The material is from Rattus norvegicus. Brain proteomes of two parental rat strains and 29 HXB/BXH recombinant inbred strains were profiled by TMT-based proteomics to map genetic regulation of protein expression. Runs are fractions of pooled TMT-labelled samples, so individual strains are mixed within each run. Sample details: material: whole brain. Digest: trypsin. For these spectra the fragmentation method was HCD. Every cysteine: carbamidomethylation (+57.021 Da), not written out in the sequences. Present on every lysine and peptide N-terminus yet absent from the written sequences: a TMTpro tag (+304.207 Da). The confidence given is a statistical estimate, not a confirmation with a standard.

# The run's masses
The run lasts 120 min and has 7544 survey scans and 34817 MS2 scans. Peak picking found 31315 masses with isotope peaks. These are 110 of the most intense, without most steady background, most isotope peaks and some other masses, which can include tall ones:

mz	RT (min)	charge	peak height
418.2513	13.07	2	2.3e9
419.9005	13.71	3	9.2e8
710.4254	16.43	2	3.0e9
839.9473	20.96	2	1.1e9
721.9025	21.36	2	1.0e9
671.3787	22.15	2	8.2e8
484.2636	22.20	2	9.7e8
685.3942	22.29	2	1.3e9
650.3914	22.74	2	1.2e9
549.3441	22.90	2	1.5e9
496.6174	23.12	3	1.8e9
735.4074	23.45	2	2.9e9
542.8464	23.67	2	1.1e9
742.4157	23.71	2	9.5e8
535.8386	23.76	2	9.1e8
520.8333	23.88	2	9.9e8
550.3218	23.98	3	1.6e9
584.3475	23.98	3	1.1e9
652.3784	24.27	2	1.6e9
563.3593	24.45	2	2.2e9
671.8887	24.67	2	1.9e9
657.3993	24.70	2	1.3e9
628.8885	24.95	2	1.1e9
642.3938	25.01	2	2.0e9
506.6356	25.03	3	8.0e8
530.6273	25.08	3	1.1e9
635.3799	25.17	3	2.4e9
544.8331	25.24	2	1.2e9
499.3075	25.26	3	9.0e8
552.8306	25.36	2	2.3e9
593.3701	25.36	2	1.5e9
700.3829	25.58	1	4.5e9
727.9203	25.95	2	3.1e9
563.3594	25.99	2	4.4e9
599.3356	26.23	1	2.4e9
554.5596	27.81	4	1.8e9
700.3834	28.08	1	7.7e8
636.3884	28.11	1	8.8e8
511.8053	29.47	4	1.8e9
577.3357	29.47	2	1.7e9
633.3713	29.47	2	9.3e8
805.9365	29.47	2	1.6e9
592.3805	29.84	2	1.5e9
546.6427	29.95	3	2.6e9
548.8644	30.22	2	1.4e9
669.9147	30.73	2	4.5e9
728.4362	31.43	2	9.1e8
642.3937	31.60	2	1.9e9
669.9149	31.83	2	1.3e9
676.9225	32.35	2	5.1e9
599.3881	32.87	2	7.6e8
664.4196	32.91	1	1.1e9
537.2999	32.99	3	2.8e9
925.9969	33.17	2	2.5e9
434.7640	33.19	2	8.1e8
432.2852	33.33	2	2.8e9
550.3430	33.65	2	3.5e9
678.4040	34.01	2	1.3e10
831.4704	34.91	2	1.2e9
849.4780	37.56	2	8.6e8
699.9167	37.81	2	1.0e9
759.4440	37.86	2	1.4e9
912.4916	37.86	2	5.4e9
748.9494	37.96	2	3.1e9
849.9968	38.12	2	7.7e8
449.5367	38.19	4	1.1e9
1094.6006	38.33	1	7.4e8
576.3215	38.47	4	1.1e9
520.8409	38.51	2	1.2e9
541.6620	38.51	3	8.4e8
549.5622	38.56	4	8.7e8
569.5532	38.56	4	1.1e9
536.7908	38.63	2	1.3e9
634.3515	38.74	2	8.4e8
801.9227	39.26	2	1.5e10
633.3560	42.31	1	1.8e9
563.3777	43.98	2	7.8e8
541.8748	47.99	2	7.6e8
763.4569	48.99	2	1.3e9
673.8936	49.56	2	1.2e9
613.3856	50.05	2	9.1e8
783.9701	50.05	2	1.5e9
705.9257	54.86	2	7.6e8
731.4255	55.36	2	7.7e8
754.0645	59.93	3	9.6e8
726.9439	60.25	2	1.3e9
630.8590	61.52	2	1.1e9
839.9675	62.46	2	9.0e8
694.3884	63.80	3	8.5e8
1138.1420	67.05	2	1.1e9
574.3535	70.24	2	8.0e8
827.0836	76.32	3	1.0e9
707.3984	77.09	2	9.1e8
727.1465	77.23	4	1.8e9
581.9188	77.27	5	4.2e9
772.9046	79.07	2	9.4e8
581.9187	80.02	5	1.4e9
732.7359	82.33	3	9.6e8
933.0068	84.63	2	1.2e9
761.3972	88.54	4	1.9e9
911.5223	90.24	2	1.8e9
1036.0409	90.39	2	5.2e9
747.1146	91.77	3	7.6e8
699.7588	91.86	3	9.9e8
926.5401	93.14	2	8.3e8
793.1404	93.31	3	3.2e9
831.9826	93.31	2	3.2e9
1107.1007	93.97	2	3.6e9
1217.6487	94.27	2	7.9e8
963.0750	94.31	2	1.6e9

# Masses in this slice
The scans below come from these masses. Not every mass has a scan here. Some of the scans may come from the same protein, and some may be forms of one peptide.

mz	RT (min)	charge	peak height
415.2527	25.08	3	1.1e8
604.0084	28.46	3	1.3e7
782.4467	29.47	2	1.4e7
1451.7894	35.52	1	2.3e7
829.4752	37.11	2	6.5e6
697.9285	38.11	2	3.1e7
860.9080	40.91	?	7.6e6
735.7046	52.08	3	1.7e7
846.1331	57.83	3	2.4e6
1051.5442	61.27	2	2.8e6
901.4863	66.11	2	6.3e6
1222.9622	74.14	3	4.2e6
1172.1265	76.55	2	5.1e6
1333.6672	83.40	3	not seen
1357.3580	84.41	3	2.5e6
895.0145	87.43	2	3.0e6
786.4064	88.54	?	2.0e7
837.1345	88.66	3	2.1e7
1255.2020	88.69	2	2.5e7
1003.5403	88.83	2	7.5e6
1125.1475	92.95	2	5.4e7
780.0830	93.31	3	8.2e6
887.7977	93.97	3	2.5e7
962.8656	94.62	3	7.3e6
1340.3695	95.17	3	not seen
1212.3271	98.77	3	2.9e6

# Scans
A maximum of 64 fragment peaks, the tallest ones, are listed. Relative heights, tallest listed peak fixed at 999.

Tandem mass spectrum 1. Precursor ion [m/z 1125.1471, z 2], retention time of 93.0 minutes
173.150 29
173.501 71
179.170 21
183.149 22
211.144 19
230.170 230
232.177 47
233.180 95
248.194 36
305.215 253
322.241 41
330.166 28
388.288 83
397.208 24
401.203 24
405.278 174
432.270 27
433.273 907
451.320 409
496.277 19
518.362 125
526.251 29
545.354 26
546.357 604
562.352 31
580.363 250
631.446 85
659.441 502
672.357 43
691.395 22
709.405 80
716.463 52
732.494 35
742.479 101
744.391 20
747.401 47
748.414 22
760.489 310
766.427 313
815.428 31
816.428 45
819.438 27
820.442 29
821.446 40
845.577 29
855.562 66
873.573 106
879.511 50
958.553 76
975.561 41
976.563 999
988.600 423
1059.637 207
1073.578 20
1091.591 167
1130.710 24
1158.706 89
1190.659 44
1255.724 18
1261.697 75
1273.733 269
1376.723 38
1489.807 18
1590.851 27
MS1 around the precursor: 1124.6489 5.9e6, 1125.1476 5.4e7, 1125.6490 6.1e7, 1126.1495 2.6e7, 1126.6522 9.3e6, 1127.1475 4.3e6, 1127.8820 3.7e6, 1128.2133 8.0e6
Peptide: QLLTLDAVDPLGEEK (very high)
Source protein: BAG family molecular chaperone regulator 5 (Bag5, Q5QJC9)
Assignments: y6 at 976.56, b1 at 433.27, b2 at 546.36, b3 at 659.44, b6 at 988.60, y1 at 451.32, y4 at 766.43, b4 at 760.49, b9 at 1273.73, whole tag at 305.22, y2 at 580.36, b7 at 1059.64, a1 at 405.28, y7 at 1091.59, a2 at 518.36, b5 at 873.57, b4-H2O at 742.48, b8 at 1158.71, a3 at 631.45, y3 at 709.41, y6-H2O at 958.55, y9 at 1261.70, b5-H2O at 855.56, y5 at 879.51, y8 at 1190.66, y10 at 1376.72, a4 at 732.49, y2-H2O at 562.35, a5 at 845.58, int. PLGEE at 526.25, int. TLD at 330.17, y12 at 1590.85, int. PLGE at 397.21, int. TLDA at 401.20, a8 at 1130.71, y3-H2O at 691.40, y4-H2O at 748.41, int. PL-CO at 183.15, y7-H2O at 1073.58, int. PL at 211.14, b9-H2O at 1255.72, y11 at 1489.81

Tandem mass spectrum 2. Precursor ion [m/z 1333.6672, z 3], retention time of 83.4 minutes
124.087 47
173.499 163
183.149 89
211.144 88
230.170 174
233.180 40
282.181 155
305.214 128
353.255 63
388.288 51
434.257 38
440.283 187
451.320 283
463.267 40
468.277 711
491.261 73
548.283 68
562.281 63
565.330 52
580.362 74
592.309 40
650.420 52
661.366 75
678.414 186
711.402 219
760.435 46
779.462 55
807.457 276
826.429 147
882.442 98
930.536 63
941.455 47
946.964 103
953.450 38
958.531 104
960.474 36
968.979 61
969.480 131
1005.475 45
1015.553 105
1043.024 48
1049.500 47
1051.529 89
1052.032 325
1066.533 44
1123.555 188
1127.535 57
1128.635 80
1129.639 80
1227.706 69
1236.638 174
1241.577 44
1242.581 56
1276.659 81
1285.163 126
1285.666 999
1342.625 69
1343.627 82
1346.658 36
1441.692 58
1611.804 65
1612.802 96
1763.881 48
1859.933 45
Peptide: ENSGSSSIGIPIAVPTPSPPTAGPAPGAAPGSQYGTM[Oxidation]TR (low)
Source protein: a variant or close relative of Abl interactor 1 (Abi1, Q9QZM5), if the peptide is right
Assignments: b9 at 1123.56, b10 at 1236.64, whole tag at 305.21, b8-NH3 at 1049.50, b8 at 1066.53, b7 at 953.45, b1 at 434.26

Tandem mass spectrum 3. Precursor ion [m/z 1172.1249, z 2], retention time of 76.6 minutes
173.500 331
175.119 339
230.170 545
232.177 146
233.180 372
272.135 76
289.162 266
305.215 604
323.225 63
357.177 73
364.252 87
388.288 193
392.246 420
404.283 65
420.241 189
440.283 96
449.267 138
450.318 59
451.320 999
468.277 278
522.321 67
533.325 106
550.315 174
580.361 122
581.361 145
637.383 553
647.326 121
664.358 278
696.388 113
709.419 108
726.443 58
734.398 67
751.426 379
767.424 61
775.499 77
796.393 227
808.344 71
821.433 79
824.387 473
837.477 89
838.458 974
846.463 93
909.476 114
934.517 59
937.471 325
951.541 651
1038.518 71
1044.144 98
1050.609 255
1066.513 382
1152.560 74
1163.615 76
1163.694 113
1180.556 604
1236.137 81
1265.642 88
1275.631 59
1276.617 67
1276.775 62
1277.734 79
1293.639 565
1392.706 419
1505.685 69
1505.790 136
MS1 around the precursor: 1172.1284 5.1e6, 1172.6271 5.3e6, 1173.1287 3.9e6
Peptide: SGTNCLENLVISNGEK (very high)
Source protein: Brefeldin A-inhibited guanine nucleotide-exchange protein 2 (Arfgef2, Q7TSU1)
Assignments: y1 at 451.32, y5 at 838.46, y6 at 951.54, whole tag at 305.22, b8 at 1180.56, b9 at 1293.64, y3 at 637.38, b5 at 824.39, b1 at 392.25, b10 at 1392.71, b7 at 1066.51, y4 at 751.43, b6 at 937.47, b4 at 664.36, y7 at 1050.61, a5 at 796.39, b3 at 550.32, b2 at 449.27, b11 at 1505.79, y2 at 580.36, b4-NH3 at 647.33, a6 at 909.48, y8 at 1163.69, int. NLVI at 440.28, a9 at 1265.64, a1 at 364.25, y5-NH3 at 821.43, y9 at 1277.73, parent-NH3++ at 1163.62, a8 at 1152.56, int. LEN at 357.18, a7 at 1038.52, y4-NH3 at 734.40, a3 at 522.32, b9-NH3 at 1276.62, b9-H2O at 1275.63, y6-NH3 at 934.52

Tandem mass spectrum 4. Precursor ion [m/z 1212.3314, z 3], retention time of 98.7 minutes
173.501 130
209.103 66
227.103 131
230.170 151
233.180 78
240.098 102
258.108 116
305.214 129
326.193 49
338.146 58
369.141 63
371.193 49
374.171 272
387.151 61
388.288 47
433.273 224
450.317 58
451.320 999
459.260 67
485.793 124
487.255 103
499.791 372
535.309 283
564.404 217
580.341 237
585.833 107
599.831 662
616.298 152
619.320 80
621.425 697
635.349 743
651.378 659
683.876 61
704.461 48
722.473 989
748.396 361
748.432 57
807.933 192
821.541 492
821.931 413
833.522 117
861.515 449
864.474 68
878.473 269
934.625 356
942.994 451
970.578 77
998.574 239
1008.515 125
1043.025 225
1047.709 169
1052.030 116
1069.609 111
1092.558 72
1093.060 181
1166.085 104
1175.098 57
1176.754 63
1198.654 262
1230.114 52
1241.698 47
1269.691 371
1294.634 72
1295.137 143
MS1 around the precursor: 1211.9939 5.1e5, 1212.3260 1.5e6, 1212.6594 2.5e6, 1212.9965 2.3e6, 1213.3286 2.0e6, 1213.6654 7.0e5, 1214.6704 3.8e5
Peptide: QFAPIHAEAPEFIEMSVEQEILVTGIK (very high)
Source protein: ATP synthase F(1) complex catalytic subunit beta, mitochondrial (Atp5f1b, P10719)
Assignments: y1 at 451.32, y4 at 722.47, b9++ at 635.35, y3 at 621.43, b8++ at 599.83, b3 at 651.38, y5 at 821.54, b14++ at 942.99, b5 at 861.52, b12++ at 821.93, b6++ at 499.79, b9 at 1269.69, b11++ at 748.40, y6 at 934.63, b7++ at 535.31, int. PEF at 374.17, b13++ at 878.47, b8 at 1198.65, b6 at 998.57, b2 at 580.34, b16-H2O++ at 1043.03, b1 at 433.27, y2 at 564.40, b17-NH3++ at 1093.06, y7 at 1047.71, int. PEFIE at 616.30, b20++ 13C at 1295.14, int. PE at 227.10, whole tag at 305.21, b15++ at 1008.52, a5 at 833.52, b16++ at 1052.03, int. EQ at 258.11, b7 at 1069.61, b18++ at 1166.09, int. PEFI at 487.26, int. EQ-H2O at 240.10, int. PIHAEA at 619.32, a6 at 970.58, b20++ at 1294.63, b17-H2O++ at 1092.56, int. HA at 209.10, int. EQE-H2O at 369.14, y8 at 1176.75, int. EQE at 387.15, b10++ at 683.88, int. HAE at 338.15, b4 at 748.43, b19++ at 1230.11, int. QEI at 371.19, y4-H2O at 704.46, a9 at 1241.70

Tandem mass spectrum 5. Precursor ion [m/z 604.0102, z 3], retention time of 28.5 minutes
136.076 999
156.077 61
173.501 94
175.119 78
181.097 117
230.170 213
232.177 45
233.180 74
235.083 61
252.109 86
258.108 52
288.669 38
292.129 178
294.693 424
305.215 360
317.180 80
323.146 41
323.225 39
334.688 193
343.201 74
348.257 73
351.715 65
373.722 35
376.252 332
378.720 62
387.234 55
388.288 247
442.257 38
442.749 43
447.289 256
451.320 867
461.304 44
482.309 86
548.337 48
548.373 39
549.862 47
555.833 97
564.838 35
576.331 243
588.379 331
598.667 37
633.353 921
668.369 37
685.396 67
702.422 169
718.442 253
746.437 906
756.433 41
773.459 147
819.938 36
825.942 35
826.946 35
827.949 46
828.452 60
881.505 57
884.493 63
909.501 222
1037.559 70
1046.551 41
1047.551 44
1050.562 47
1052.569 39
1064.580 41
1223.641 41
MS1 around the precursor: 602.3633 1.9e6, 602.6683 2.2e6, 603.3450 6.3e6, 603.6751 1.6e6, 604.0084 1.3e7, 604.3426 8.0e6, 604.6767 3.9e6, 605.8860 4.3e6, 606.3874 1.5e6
Peptide: AAEGLYQANHK (very high)
Source protein: Metabotropic glycine receptor (Gpr158, D4A6L0)
Assignments: Imm-Y at 136.08, b4 at 633.35, b5 at 746.44, y1 at 451.32, y2++ at 294.69, whole tag at 305.22, b1 at 376.25, y2 at 588.38, b2 at 447.29, a5 at 718.44, b3 at 576.33, b6 at 909.50, int. YQ at 292.13, y3 at 702.42, y4 at 773.46, int. NH at 252.11, y3-NH3++ at 343.20, a1 at 348.26, b7 at 1037.56, y3-NH3 at 685.40, y3++ at 351.72, y5-NH3 at 884.49, y4-NH3++ at 378.72, a6 at 881.51, y4++ at 387.23, int. AEG at 258.11, a3 at 548.34, y6-NH3 at 1047.55, y5-NH3++ at 442.75, y4-NH3 at 756.43, y6 at 1064.58, int. ANH at 323.15

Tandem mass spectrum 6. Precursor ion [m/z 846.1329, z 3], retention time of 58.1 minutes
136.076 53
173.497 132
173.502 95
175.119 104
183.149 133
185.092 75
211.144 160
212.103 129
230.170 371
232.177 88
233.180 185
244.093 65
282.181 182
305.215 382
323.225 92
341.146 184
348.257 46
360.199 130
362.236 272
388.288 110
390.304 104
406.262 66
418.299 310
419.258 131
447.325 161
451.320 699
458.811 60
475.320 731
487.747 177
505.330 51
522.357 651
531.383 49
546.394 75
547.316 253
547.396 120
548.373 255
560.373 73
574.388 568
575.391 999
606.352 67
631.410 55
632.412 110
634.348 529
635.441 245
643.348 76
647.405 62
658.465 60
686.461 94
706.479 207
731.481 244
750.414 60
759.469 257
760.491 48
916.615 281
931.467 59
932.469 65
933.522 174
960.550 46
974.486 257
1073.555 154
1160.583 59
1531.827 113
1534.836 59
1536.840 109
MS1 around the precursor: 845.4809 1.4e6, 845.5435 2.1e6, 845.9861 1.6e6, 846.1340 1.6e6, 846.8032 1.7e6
Peptide: NGASPNEVSSNGTTPLAIAK (very high)
Source protein: Ankyrin 1 (Ank1, A0A8I5ZJ94)
Assignments: y1 at 451.32, y2 at 522.36, b4 at 634.35, whole tag at 305.22, y6 at 916.62, b7 at 974.49, b3 at 547.32, y3 at 635.44, y4 at 706.48, int. PNE at 341.15, int. PLA at 282.18, b8 at 1073.56, b1 at 419.26, a4 at 606.35, y6++ at 458.81, b9 at 1160.58, y2-NH3 at 505.33

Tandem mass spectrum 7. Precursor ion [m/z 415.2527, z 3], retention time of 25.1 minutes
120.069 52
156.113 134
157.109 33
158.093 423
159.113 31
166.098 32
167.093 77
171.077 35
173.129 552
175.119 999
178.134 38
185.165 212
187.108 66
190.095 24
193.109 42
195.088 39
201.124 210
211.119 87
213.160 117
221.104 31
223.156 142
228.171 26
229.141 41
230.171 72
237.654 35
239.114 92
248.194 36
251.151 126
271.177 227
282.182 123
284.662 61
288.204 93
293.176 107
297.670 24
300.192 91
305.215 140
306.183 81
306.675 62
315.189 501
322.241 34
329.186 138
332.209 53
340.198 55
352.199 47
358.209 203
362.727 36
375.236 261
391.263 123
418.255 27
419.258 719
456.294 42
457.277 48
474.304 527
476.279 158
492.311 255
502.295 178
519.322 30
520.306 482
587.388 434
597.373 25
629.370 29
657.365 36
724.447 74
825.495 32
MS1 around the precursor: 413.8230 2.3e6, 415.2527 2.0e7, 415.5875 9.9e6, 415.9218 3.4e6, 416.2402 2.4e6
Peptide: NTHLVSLR (very high)
Source protein: 2-oxoglutarate dehydrogenase-like, mitochondrial (Ogdhl, D3ZQD3)
Assignments: y1 at 175.12, b1 at 419.26, int. SL-CO at 173.13, y4 at 474.30, b2 at 520.31, y5 at 587.39, y1-NH3 at 158.09, y3 at 375.24, a2 at 492.31, y2-NH3 at 271.18, int. LV-CO at 185.17, int. SL at 201.12, y3-NH3 at 358.21, b2-H2O at 502.30, int. HL-CO at 223.16, whole tag at 305.22, b3++ at 329.19, int. HL at 251.15, a1 at 391.26, int. LVS-H2O at 282.18, int. LV at 213.16, y2 at 288.20, int. TH at 239.11, int. LVS at 300.19, int. TH-CO at 211.12, y6 at 724.45, int. VS at 187.11, y4-NH3 at 457.28, int. THL at 352.20, y4-H2O at 456.29, y4-NH3++ at 229.14, b3 at 657.37, y6++ at 362.73, y4++ at 237.65, y1-H2O at 157.11, y7 at 825.50, int. VS-CO at 159.11, int. TH-H2O at 221.10, a3 at 629.37

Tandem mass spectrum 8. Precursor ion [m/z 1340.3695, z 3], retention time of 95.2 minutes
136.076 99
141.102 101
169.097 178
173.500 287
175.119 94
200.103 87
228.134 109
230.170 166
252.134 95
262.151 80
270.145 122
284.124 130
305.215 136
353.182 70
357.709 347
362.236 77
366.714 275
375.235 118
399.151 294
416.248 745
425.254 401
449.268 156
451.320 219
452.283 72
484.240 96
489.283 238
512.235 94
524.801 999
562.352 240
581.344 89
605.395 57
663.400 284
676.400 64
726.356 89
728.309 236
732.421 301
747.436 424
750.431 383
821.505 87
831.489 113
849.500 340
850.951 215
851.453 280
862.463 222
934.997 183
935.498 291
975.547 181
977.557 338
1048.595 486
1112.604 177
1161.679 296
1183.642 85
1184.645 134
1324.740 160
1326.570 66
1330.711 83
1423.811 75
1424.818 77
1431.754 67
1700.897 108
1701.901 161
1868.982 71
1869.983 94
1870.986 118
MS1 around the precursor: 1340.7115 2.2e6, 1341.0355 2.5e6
Peptide: GSITSVQAIYVPADDLTDPAPATTFAHLDATTVLSR (very high)
Source protein: ATP synthase F(1) complex catalytic subunit beta, mitochondrial (Atp5f1b, P10719)
Assignments: b8 at 1048.60, y7 at 747.44, b5 at 750.43, b6 at 849.50, b7 at 977.56, b5-H2O at 732.42, b9 at 1161.68, int. PADD at 399.15, y18++ 13C at 935.50, b4 at 663.40, y16++ 13C at 851.45, b3 at 562.35, y8 at 862.46, y16++ at 850.95, y18++ at 935.00, y9 at 975.55, int. PA at 169.10, y10 at 1112.60, y16 13C at 1701.90, b10 at 1324.74, b2 at 449.27, whole tag at 305.22, int. PAD at 284.12, int. PAT at 270.15, y3 at 375.24, y18 13C2 at 1870.99, b6-H2O at 831.49, int. VQ at 228.13, y16 at 1700.90, int. PA-CO at 141.10, Imm-Y at 136.08, int. PAT-H2O at 252.13, int. PADDL at 512.24, y18 13C at 1869.98, y1 at 175.12, a6 at 821.51, int. QA at 200.10, y11 at 1183.64, y12 at 1330.71, y2 at 262.15, b11 13C at 1424.82, b1 at 362.24, b11 at 1423.81, y18 at 1868.98, y13 at 1431.75, y6 at 676.40

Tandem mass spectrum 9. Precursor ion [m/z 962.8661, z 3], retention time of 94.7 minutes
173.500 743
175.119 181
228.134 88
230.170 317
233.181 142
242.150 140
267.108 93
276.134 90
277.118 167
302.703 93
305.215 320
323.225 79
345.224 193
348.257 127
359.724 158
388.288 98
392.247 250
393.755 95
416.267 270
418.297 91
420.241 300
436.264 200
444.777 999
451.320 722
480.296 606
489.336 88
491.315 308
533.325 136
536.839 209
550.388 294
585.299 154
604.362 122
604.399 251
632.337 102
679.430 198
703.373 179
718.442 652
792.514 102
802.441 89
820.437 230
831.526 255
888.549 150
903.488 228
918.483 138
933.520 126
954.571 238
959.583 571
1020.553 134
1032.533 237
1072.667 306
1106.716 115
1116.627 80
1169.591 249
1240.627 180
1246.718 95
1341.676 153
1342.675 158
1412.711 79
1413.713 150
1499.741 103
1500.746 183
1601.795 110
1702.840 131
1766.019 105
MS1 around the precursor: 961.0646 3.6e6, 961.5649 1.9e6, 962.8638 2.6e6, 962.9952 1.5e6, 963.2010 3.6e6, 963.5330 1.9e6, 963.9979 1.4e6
Peptide: SVLNLGALLTTSATAHETVATGEGLR (very high)
Source protein: RING-type E3 ubiquitin transferase (Trim3, G3V8D6)
Assignments: b4 at 718.44, b7 at 959.58, whole tag at 305.22, b2 at 491.32, b8 at 1072.67, b5 at 831.53, b3 at 604.40, b1 at 392.25, y11 at 1169.59, y10 at 1032.53, y9 at 903.49, y3 at 345.22, y15 13C at 1500.75, y1 at 175.12, y12 at 1240.63, y7 at 703.37, y13 13C at 1342.68, y11++ at 585.30, y13 at 1341.68, b6 at 888.55, int. LGA at 242.15, y15 at 1499.74, y6 at 632.34, y8 at 802.44, y14 at 1412.71
Apparently also in the isolation window: DLATDLSLIEVK (2+), giving y1 at 451.32, b2 at 533.33, y2 at 550.39, b3 at 604.36, y3 at 679.43, y4 at 792.51, b5 at 820.44, b6 at 933.52, b7 at 1020.55, b9 at 1246.72

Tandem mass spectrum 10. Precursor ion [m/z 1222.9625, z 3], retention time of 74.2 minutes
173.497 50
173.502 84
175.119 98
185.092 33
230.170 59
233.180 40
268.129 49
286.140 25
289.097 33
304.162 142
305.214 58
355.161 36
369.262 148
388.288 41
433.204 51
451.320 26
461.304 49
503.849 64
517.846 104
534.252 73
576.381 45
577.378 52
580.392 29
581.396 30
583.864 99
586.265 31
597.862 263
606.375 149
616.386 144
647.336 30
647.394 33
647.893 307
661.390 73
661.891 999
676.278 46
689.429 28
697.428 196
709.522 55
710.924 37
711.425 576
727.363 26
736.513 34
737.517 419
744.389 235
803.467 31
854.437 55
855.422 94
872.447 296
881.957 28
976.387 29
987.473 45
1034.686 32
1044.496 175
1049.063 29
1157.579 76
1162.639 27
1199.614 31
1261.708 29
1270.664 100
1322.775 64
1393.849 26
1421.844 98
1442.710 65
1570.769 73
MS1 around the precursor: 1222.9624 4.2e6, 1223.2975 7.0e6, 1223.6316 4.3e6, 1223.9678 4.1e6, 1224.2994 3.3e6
Peptide: KPSLCQVPSTSSTDGAGDLLGDQPLTEER (very high)
Source protein: Rho GTPase-activating protein 39 (Arhgap39, A6HSD4)
Assignments: b6++ at 661.89, b7++ at 711.43, b1 at 737.52, y7 at 872.45, b5++ at 597.86, y6 at 744.39, y9 at 1044.50, b1++ at 369.26, y2 at 304.16, b4++ at 517.85, y11 at 1270.66, y1 at 175.12, b7 at 1421.84, y7-NH3 at 855.42, y10 at 1157.58, y4 at 534.25, y15 at 1570.77, y13 at 1442.71, b6 at 1322.78, whole tag at 305.21, a1 at 709.52, y7-H2O at 854.44, y3 at 433.20, int. PST-H2O at 268.13, b3++ at 461.30, y8 at 987.47, int. CQ at 289.10, int. PS at 185.09, b4 at 1034.69, int. PSLCQ at 586.27, b9++ at 803.47, y5 at 647.34, b14++ at 1049.06, a7 at 1393.85, y6-NH3 at 727.36, int. PST at 286.14

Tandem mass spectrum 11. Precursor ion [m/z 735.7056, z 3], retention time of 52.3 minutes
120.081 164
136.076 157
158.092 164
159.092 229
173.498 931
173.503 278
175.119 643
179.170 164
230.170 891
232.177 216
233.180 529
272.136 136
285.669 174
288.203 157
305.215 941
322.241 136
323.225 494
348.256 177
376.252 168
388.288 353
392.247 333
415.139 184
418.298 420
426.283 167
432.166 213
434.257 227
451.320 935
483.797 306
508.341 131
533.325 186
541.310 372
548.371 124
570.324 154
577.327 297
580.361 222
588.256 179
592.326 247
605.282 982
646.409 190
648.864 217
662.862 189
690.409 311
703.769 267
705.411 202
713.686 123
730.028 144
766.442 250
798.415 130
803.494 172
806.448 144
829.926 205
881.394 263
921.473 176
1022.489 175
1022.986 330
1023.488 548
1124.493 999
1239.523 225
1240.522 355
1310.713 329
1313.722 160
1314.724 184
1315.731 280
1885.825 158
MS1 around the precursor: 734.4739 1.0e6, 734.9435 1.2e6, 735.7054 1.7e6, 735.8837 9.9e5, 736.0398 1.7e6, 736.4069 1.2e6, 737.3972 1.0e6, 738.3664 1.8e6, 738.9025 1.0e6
Peptide: KNDDGWFEGVCNR (very high)
Source protein: Abl interactor 1 (Abi1, Q9QZM5)
Assignments: y9 at 1124.49, y5 at 605.28, whole tag at 305.22, y1 at 175.12, b4++ at 541.31, b3++ at 483.80, y7 at 881.39, Imm-W at 159.09, y10 at 1239.52, y3-NH3 at 432.17, b6++ at 662.86, y5-NH3 at 588.26, b2++ at 426.28, Imm-F at 120.08, y1-NH3 at 158.09, parent-NH3+++ at 730.03, y2-NH3 at 272.14

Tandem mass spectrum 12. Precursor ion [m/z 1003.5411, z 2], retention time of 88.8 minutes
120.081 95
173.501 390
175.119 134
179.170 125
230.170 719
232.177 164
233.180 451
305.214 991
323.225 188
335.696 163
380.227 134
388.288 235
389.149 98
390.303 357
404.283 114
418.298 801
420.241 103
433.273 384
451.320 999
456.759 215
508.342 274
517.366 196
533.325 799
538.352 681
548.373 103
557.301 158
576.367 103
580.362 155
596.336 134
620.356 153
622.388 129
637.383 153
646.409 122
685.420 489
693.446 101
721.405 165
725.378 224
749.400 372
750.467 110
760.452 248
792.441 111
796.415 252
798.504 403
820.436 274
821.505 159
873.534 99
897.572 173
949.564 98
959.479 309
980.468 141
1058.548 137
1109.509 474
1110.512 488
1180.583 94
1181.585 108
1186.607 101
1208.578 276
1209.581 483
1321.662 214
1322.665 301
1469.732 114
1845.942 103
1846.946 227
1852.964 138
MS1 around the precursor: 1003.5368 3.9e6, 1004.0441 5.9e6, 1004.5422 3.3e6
Peptide: LDSEACEVLFSK (very high)
Source protein: E3 ubiquitin-protein ligase UBR4 (Ubr4, Q2TL32)
Assignments: y1 at 451.32, whole tag at 305.21, b1 at 418.30, b2 at 533.33, y2 at 538.35, y3 at 685.42, b7 13C at 1110.51, b7 at 1109.51, y4 at 798.50, b4 at 749.40, a1 at 390.30, b9 13C at 1322.67, b8 at 1208.58, b5 at 820.44, b9 at 1321.66, y5 at 897.57, a4 at 721.41, b3 at 620.36, b6 at 980.47, a5 at 792.44, a8 13C at 1181.59, int. CEV at 389.15, Imm-F at 120.08, a8 at 1180.58
Apparently also in the isolation window: QYEAYVQALEGK (2+), giving y2 at 508.34, b2 at 596.34, y3 at 637.38, b3 at 725.38, y4 at 750.47, b4 at 796.42, y5 at 821.51, y6 at 949.56, b5 at 959.48, b6 at 1058.55, b7 at 1186.61

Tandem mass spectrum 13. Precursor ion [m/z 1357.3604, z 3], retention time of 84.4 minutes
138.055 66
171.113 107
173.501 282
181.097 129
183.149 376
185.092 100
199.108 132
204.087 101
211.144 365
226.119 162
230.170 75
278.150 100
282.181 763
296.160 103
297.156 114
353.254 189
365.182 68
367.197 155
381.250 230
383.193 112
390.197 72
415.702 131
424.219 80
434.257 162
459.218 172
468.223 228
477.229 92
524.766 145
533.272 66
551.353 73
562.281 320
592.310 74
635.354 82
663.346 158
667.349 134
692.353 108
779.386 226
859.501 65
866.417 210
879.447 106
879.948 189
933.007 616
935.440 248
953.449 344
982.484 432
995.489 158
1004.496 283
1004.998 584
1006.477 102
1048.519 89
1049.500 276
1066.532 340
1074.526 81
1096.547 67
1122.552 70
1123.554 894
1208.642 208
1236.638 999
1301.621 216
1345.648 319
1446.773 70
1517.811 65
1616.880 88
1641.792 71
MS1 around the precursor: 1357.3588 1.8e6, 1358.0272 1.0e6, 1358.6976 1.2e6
Peptide: ENSGSSSIGIPIAVPTPSPPTAGPAAPGAAPGSQYGTM[Oxidation]TR (high)
Source protein: Abl interactor 1 (Abi1, Q9QZM5)
Assignments: b10 at 1236.64, b9 at 1123.55, int. PIA at 282.18, b7 at 953.45, b8 at 1066.53, y14-CH4SO at 1345.65, b8-NH3 at 1049.50, b7-H2O at 935.44, int. IGIP at 381.25, b5 at 779.39, b6 at 866.42, a10 at 1208.64, b1 at 434.26, int. AGP at 226.12, int. PPTA at 367.20, int. AGPA at 297.16, int. PTPS at 383.19, b4 at 692.35, int. PTP at 296.16, int. PTP-H2O at 278.15, b8-H2O at 1048.52, b14 at 1616.88, int. PPTAG at 424.22, y18-CH4SO at 1641.79, b12 at 1446.77, b13 at 1517.81

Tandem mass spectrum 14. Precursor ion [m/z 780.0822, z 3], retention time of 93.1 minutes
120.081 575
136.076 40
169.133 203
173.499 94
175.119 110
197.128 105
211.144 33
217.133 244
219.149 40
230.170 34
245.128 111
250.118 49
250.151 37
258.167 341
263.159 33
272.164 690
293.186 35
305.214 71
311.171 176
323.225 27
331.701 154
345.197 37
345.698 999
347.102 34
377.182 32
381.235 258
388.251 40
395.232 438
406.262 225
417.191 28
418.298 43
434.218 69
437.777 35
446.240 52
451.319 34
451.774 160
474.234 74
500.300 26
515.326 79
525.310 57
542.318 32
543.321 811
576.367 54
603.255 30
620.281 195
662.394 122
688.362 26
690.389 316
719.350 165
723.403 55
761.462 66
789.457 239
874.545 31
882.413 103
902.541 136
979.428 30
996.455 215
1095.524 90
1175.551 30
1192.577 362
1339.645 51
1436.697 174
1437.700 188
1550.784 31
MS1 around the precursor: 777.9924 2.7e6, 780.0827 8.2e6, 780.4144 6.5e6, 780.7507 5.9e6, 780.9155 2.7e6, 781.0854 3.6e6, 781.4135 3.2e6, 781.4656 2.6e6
Peptide: THFVLPFPVNYVGECVR (very high)
Source protein: Presequence protease, mitochondrial (Pitrm1, A0A0G2K6D5)
Assignments: b3++ at 345.70, b2 at 543.32, b2++ at 272.16, Imm-F at 120.08, b4++ at 395.23, y10 at 1192.58, b3 at 690.39, int. PF-CO at 217.13, b4 at 789.46, b1 at 406.26, y8 at 996.46, int. PV-CO at 169.13, y5 at 620.28, y12 13C at 1437.70, int. PVN at 311.17, y12 at 1436.70, y6 at 719.35, b5++ at 451.77, b5 at 902.54, a3 at 662.39, int. PF at 245.13, y1 at 175.12, int. PV at 197.13, y7 at 882.41, y9 at 1095.52, a2 at 515.33, int. PVNY at 474.23, whole tag at 305.21, y3 at 434.22, a4 at 761.46, b2-H2O at 525.31, y11 at 1339.65, Imm-Y at 136.08, int. GEC at 347.10, int. LP at 211.14, b2-H2O++ at 263.16, int. VNY at 377.18, a5 at 874.55, y10-NH3 at 1175.55, y5-NH3 at 603.26, y8-NH3 at 979.43, y3-NH3 at 417.19, b6++ at 500.30

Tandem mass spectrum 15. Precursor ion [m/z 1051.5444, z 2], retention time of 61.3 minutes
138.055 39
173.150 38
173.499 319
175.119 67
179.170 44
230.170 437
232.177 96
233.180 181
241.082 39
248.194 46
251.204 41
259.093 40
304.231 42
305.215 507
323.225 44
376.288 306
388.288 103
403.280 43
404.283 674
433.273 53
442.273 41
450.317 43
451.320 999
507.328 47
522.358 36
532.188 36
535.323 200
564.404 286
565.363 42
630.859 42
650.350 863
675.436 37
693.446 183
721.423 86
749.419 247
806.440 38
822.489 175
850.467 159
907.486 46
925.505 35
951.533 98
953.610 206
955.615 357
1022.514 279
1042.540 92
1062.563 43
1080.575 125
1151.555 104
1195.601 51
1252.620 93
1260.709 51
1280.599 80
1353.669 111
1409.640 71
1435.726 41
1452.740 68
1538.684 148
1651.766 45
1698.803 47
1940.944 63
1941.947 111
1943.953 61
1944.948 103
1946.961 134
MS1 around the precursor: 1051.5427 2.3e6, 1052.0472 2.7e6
Peptide: VMDVTGDEEEEIK (very high)
Source protein: non-specific serine/threonine protein kinase (Tnik, A0A0G2K490)
Assignments: y1 at 451.32, b3 at 650.35, b1 at 404.28, whole tag at 305.22, a1 at 376.29, y2 at 564.40, b7 at 1022.51, b4 at 749.42, b2 at 535.32, y3 at 693.45, y4 at 822.49, b5 at 850.47, b11 at 1538.68, y6 at 1080.58, y9 at 1353.67, b8 at 1151.56, y5 at 951.53, y8 at 1252.62, parent-H2O++ at 1042.54, a4 at 721.42, b9 at 1280.60, b10 at 1409.64, y10 at 1452.74, y7 at 1195.60, y12 at 1698.80, a2 at 507.33, b6 at 907.49, b12 at 1651.77, y6-H2O at 1062.56, int. EE at 259.09, int. EE-H2O at 241.08, y3-H2O at 675.44

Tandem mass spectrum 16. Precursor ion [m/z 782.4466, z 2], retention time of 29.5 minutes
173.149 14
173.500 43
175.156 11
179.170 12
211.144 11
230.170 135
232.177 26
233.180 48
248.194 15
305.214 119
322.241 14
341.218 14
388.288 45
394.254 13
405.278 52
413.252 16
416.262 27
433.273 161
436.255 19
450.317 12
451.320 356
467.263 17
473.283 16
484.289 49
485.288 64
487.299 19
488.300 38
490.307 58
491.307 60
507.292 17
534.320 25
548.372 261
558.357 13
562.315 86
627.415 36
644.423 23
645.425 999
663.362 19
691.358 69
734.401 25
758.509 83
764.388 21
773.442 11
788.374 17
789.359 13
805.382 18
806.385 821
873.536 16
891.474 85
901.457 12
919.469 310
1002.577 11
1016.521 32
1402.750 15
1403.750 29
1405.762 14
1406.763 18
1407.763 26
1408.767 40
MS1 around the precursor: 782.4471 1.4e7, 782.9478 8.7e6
Peptide: QEEDIPPK (very high)
Source protein: non-specific serine/threonine protein kinase (Tnik, A0A0G2K490)
Assignments: y3 at 645.43, b4 at 806.39, y1 at 451.32, b5 at 919.47, y2 at 548.37, b1 at 433.27, whole tag at 305.21, b2 at 562.32, a5 at 891.47, y4 at 758.51, b3 at 691.36, a1 at 405.28, y3-H2O at 627.42, b6 at 1016.52, a2 at 534.32, a3 at 663.36, b4-H2O at 788.37, y5 at 873.54, b4-NH3 at 789.36, b5-H2O at 901.46, parent-H2O++ at 773.44, y6 at 1002.58, int. IP at 211.14

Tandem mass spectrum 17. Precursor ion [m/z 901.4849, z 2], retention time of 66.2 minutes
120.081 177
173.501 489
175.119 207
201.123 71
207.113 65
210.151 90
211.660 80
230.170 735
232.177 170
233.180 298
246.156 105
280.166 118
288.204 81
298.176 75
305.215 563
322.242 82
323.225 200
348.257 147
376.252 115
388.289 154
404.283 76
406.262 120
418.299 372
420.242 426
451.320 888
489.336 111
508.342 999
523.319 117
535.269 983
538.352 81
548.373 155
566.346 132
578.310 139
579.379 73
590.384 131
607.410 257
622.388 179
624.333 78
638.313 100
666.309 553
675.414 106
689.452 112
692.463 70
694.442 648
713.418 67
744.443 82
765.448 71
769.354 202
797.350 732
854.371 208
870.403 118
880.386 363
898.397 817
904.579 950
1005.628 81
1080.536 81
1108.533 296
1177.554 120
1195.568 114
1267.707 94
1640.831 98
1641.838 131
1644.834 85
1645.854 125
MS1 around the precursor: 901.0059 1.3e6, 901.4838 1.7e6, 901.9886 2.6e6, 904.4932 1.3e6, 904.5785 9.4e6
Peptide: DDMMTPISVGK (very high)
Source protein: Vacuolar protein sorting 13 homolog A (Vps13a, A0A8I6A4A2)
Assignments: y2 at 508.34, b2 at 535.27, y6 at 904.58, y1 at 451.32, b5 at 898.40, b4 at 797.35, y4 at 694.44, whole tag at 305.22, b3 at 666.31, b1 at 420.24, b5-H2O at 880.39, b7 at 1108.53, y3 at 607.41, a4 at 769.35, y3-NH3 at 590.38, b8-H2O at 1177.55, int. PIS-H2O at 280.17, a5 at 870.40, b8 at 1195.57, a3 at 638.31, y9 at 1267.71, y7 at 1005.63, a7 at 1080.54, int. PIS at 298.18, int. IS at 201.12

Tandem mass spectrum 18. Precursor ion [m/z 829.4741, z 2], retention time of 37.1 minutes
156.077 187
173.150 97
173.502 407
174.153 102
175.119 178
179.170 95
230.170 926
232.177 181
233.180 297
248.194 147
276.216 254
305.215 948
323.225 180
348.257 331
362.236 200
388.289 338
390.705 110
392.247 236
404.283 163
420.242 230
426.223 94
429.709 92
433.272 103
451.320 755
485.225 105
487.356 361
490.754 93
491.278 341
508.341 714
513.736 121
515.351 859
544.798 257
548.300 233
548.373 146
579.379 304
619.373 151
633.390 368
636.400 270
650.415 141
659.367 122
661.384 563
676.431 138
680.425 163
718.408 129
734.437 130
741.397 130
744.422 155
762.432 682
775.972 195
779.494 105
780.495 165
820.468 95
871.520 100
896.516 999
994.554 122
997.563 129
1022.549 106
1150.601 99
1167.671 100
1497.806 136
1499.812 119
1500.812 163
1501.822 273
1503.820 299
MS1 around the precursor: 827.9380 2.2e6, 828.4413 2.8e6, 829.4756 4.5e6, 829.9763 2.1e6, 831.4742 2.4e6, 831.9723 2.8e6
Peptide: GEGLTPYQGK (very high)
Source protein: Zinc finger CCHC-type containing 24 (Zcchc24, A0A8I5ZVM8)
Assignments: y5 at 896.52, whole tag at 305.22, y1 at 451.32, y2 at 508.34, b5 at 762.43, b4 at 661.38, a4 at 633.39, b2 at 491.28, y3 at 636.40, b3 at 548.30, b1 at 362.24, b5-H2O at 744.42, y3-NH3 at 619.37, a5 at 734.44, y6 at 997.56, a7 at 994.55, b7 at 1022.55, y8 at 1167.67, b8 at 1150.60, parent-H2O++ at 820.47

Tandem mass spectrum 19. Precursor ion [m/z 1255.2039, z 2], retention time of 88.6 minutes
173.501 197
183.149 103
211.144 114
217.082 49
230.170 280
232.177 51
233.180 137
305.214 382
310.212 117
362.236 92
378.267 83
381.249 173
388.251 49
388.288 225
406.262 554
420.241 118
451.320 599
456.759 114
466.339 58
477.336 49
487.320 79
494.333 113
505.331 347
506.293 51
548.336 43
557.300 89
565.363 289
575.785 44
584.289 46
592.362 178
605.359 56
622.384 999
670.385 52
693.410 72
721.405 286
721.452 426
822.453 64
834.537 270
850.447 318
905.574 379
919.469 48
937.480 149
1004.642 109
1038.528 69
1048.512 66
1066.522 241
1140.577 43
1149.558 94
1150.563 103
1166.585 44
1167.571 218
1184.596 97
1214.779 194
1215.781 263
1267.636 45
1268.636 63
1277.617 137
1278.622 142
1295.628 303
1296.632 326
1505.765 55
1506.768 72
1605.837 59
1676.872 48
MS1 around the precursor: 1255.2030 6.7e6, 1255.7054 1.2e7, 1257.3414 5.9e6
Peptide: TVSEESETQPLVALVGNK (very high)
Source protein: Ras-related protein Rab-28 (Rab28, P51158)
Assignments: y3 at 622.38, y1 at 451.32, b1 at 406.26, y4 at 721.45, whole tag at 305.21, y6 at 905.57, b2 at 505.33, b9 13C at 1296.63, b5 at 850.45, b9 at 1295.63, y2 at 565.36, b4 at 721.41, y5 at 834.54, y9 13C at 1215.78, b7 at 1066.52, b8 at 1167.57, y9 at 1214.78, b3 at 592.36, int. PLVA at 381.25, b6 at 937.48, b9-H2O 13C at 1278.62, b9-H2O at 1277.62, int. PLV at 310.21, int. PL at 211.14, int. PLVAL at 494.33, y7 at 1004.64, b8-H2O 13C at 1150.56, int. PL-CO at 183.15, b8-H2O at 1149.56, a1 at 378.27, b2-H2O at 487.32, b11 13C at 1506.77, a4 at 693.41, a7 at 1038.53, b7-H2O at 1048.51, a5 at 822.45, a9 13C at 1268.64, y3-NH3 at 605.36, b11 at 1505.77, a2 at 477.34, int. SE at 217.08, b6-H2O at 919.47, a9 at 1267.64, y2-NH3 at 548.34

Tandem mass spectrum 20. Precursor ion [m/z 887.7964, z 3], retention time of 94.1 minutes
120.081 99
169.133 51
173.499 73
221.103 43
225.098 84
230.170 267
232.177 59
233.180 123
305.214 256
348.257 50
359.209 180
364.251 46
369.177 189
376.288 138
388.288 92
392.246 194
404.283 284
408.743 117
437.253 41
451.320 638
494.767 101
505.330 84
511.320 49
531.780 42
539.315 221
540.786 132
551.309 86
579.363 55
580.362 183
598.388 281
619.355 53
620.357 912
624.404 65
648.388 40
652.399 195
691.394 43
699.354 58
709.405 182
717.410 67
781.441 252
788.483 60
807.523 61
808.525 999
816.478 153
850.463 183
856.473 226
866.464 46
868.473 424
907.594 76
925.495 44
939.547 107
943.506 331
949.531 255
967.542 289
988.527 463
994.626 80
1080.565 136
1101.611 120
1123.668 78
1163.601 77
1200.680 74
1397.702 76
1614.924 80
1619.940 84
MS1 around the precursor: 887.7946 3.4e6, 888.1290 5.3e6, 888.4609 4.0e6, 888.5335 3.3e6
Peptide: VTDPVGDIVSFM[Oxidation]HSFEEK (very high)
Source protein: FAS-associated factor 2 (Faf2, Q5BK32)
Assignments: b3 at 620.36, y1 at 451.32, b7 at 988.53, y5 at 943.51, b1 at 404.28, whole tag at 305.21, y4 at 856.47, int. DPVG at 369.18, y2 at 580.36, y3 at 709.41, b5 at 816.48, a1 at 376.29, y6 at 1080.57, y6++ at 540.79, b8 at 1101.61, Imm-F at 120.08, int. HS at 225.10, b2 at 505.33, y7-CH4SO at 1163.60, y9-CH4SO at 1397.70, b9 at 1200.68, b4 at 717.41, a5 at 788.48, parent-CH4SO+++ at 866.46, y5-H2O at 925.50, y3-H2O at 691.39, y6-H2O++ at 531.78

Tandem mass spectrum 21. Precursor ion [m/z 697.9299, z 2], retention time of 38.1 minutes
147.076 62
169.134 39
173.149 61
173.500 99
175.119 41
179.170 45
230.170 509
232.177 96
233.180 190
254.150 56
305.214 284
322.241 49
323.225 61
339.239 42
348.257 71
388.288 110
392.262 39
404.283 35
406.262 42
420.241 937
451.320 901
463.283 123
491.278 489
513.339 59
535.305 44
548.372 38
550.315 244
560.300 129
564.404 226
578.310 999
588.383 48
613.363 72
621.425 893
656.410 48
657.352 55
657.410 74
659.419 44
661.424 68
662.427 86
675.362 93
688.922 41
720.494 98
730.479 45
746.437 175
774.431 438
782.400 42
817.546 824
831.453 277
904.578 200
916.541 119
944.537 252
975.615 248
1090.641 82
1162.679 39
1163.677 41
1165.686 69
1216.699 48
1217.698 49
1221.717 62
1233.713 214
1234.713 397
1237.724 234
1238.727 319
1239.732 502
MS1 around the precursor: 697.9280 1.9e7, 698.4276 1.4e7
Peptide: DASPVGLK (very high)
Source protein: Voltage-dependent calcium channel gamma-4 subunit (Cacng4, Q8VHW9)
Assignments: b3 at 578.31, b1 at 420.24, y1 at 451.32, y3 at 621.43, y5 at 817.55, b2 at 491.28, b5 at 774.43, whole tag at 305.21, b6 at 831.45, b7 at 944.54, y7 at 975.62, a3 at 550.32, y2 at 564.40, y6 at 904.58, a5 at 746.44, b3-H2O at 560.30, a2 at 463.28, a7 at 916.54, y4 at 720.49, b4 at 675.36, int. PVG at 254.15, b4-H2O at 657.35, parent-H2O++ at 688.92

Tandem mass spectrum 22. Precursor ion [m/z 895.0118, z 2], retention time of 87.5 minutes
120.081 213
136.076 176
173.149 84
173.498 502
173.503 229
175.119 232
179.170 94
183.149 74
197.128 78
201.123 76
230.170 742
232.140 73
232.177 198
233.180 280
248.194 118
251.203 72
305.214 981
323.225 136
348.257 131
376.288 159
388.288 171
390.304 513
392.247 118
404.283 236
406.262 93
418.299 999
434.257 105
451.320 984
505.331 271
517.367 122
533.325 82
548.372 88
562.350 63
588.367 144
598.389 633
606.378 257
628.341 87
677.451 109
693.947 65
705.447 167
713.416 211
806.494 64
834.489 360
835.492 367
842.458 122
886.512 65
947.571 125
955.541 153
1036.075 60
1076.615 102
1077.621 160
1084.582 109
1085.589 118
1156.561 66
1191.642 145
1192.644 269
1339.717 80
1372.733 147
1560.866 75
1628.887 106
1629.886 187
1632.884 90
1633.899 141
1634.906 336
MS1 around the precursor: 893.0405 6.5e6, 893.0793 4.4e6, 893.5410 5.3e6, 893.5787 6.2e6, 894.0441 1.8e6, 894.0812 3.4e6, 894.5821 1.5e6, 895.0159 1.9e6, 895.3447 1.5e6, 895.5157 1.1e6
Peptide: ISTVELEDFK (very high)
Source protein: Asporin (Aspn, A0A1W2Q6A1)
Assignments: b1 at 418.30, y1 at 451.32, whole tag at 305.21, y2 at 598.39, a1 at 390.30, b5 13C at 835.49, b5 at 834.49, b2 at 505.33, b3 at 606.38, Imm-F at 120.08, y3 at 713.42, b4 at 705.45, y5 at 955.54, b8 at 1191.64, b3-H2O at 588.37, b6 at 947.57, y4 at 842.46, y6 13C at 1085.59, a4 at 677.45, y6 at 1084.58, b7 at 1076.62, int. TV at 201.12, a5 at 806.49

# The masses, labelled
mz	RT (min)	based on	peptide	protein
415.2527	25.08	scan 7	NTHLVSLR	Ogdhl
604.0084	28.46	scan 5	AAEGLYQANHK	Gpr158
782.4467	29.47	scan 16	QEEDIPPK	Tnik
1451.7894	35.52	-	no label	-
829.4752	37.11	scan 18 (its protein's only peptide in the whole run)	GEGLTPYQGK	Zcchc24 (rests on one peptide)
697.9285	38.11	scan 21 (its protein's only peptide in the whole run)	DASPVGLK	Cacng4 (rests on one peptide)
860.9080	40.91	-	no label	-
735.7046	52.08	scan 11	KNDDGWFEGVCNR	Abi1
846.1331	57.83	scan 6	NGASPNEVSSNGTTPLAIAK	Ank1
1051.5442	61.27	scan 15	VMDVTGDEEEEIK	Tnik
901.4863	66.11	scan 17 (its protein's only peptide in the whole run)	DDMMTPISVGK	Vps13a (rests on one peptide)
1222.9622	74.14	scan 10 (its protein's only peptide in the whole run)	KPSLCQVPSTSSTDGAGDLLGDQPLTEER	Arhgap39 (rests on one peptide)
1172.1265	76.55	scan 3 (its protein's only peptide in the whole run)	SGTNCLENLVISNGEK	Arfgef2 (rests on one peptide)
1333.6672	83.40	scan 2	ENSGSSSIGIPIAVPTPSPPTAGPAPGAAPGSQYGTM[Oxidation]TR (uncertain)	a variant or close relative of Abi1, if the peptide is right
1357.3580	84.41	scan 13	ENSGSSSIGIPIAVPTPSPPTAGPAAPGAAPGSQYGTM[Oxidation]TR	Abi1
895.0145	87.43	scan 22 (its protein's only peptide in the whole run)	ISTVELEDFK	Aspn (rests on one peptide)
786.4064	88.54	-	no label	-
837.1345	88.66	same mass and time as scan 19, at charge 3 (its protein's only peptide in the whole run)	TVSEESETQPLVALVGNK	Rab28 (rests on one peptide)
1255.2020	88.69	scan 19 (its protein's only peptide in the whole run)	TVSEESETQPLVALVGNK	Rab28 (rests on one peptide)
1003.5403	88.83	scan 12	LDSEACEVLFSK	Ubr4
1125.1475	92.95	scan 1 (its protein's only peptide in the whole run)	QLLTLDAVDPLGEEK	Bag5 (rests on one peptide)
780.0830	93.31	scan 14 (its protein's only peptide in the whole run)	THFVLPFPVNYVGECVR	Pitrm1 (rests on one peptide)
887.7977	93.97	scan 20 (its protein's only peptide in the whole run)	VTDPVGDIVSFM[Oxidation]HSFEEK	Faf2 (rests on one peptide)
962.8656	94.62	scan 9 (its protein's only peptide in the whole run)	SVLNLGALLTTSATAHETVATGEGLR	Trim3 (rests on one peptide)
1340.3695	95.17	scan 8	GSITSVQAIYVPADDLTDPAPATTFAHLDATTVLSR	Atp5f1b
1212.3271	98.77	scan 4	QFAPIHAEAPEFIEMSVEQEILVTGIK	Atp5f1b

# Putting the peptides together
- Scans 4 and 8: 2 peptides of ATP synthase F(1) complex catalytic subunit beta, mitochondrial (Atp5f1b, P10719). These scans cover residues 162-188 and 352-387 of its 529 residues.
- Scans 11 and 13: 2 peptides of Abl interactor 1 (Abi1, Q9QZM5). These scans cover residues 245-284 and 446-458 of its 476 residues. Scan 2 may belong here too.
- Scans 15 and 16: 2 peptides of non-specific serine/threonine protein kinase (Tnik, A0A0G2K490). These scans cover residues 55-67 and 664-671 of its 1360 residues.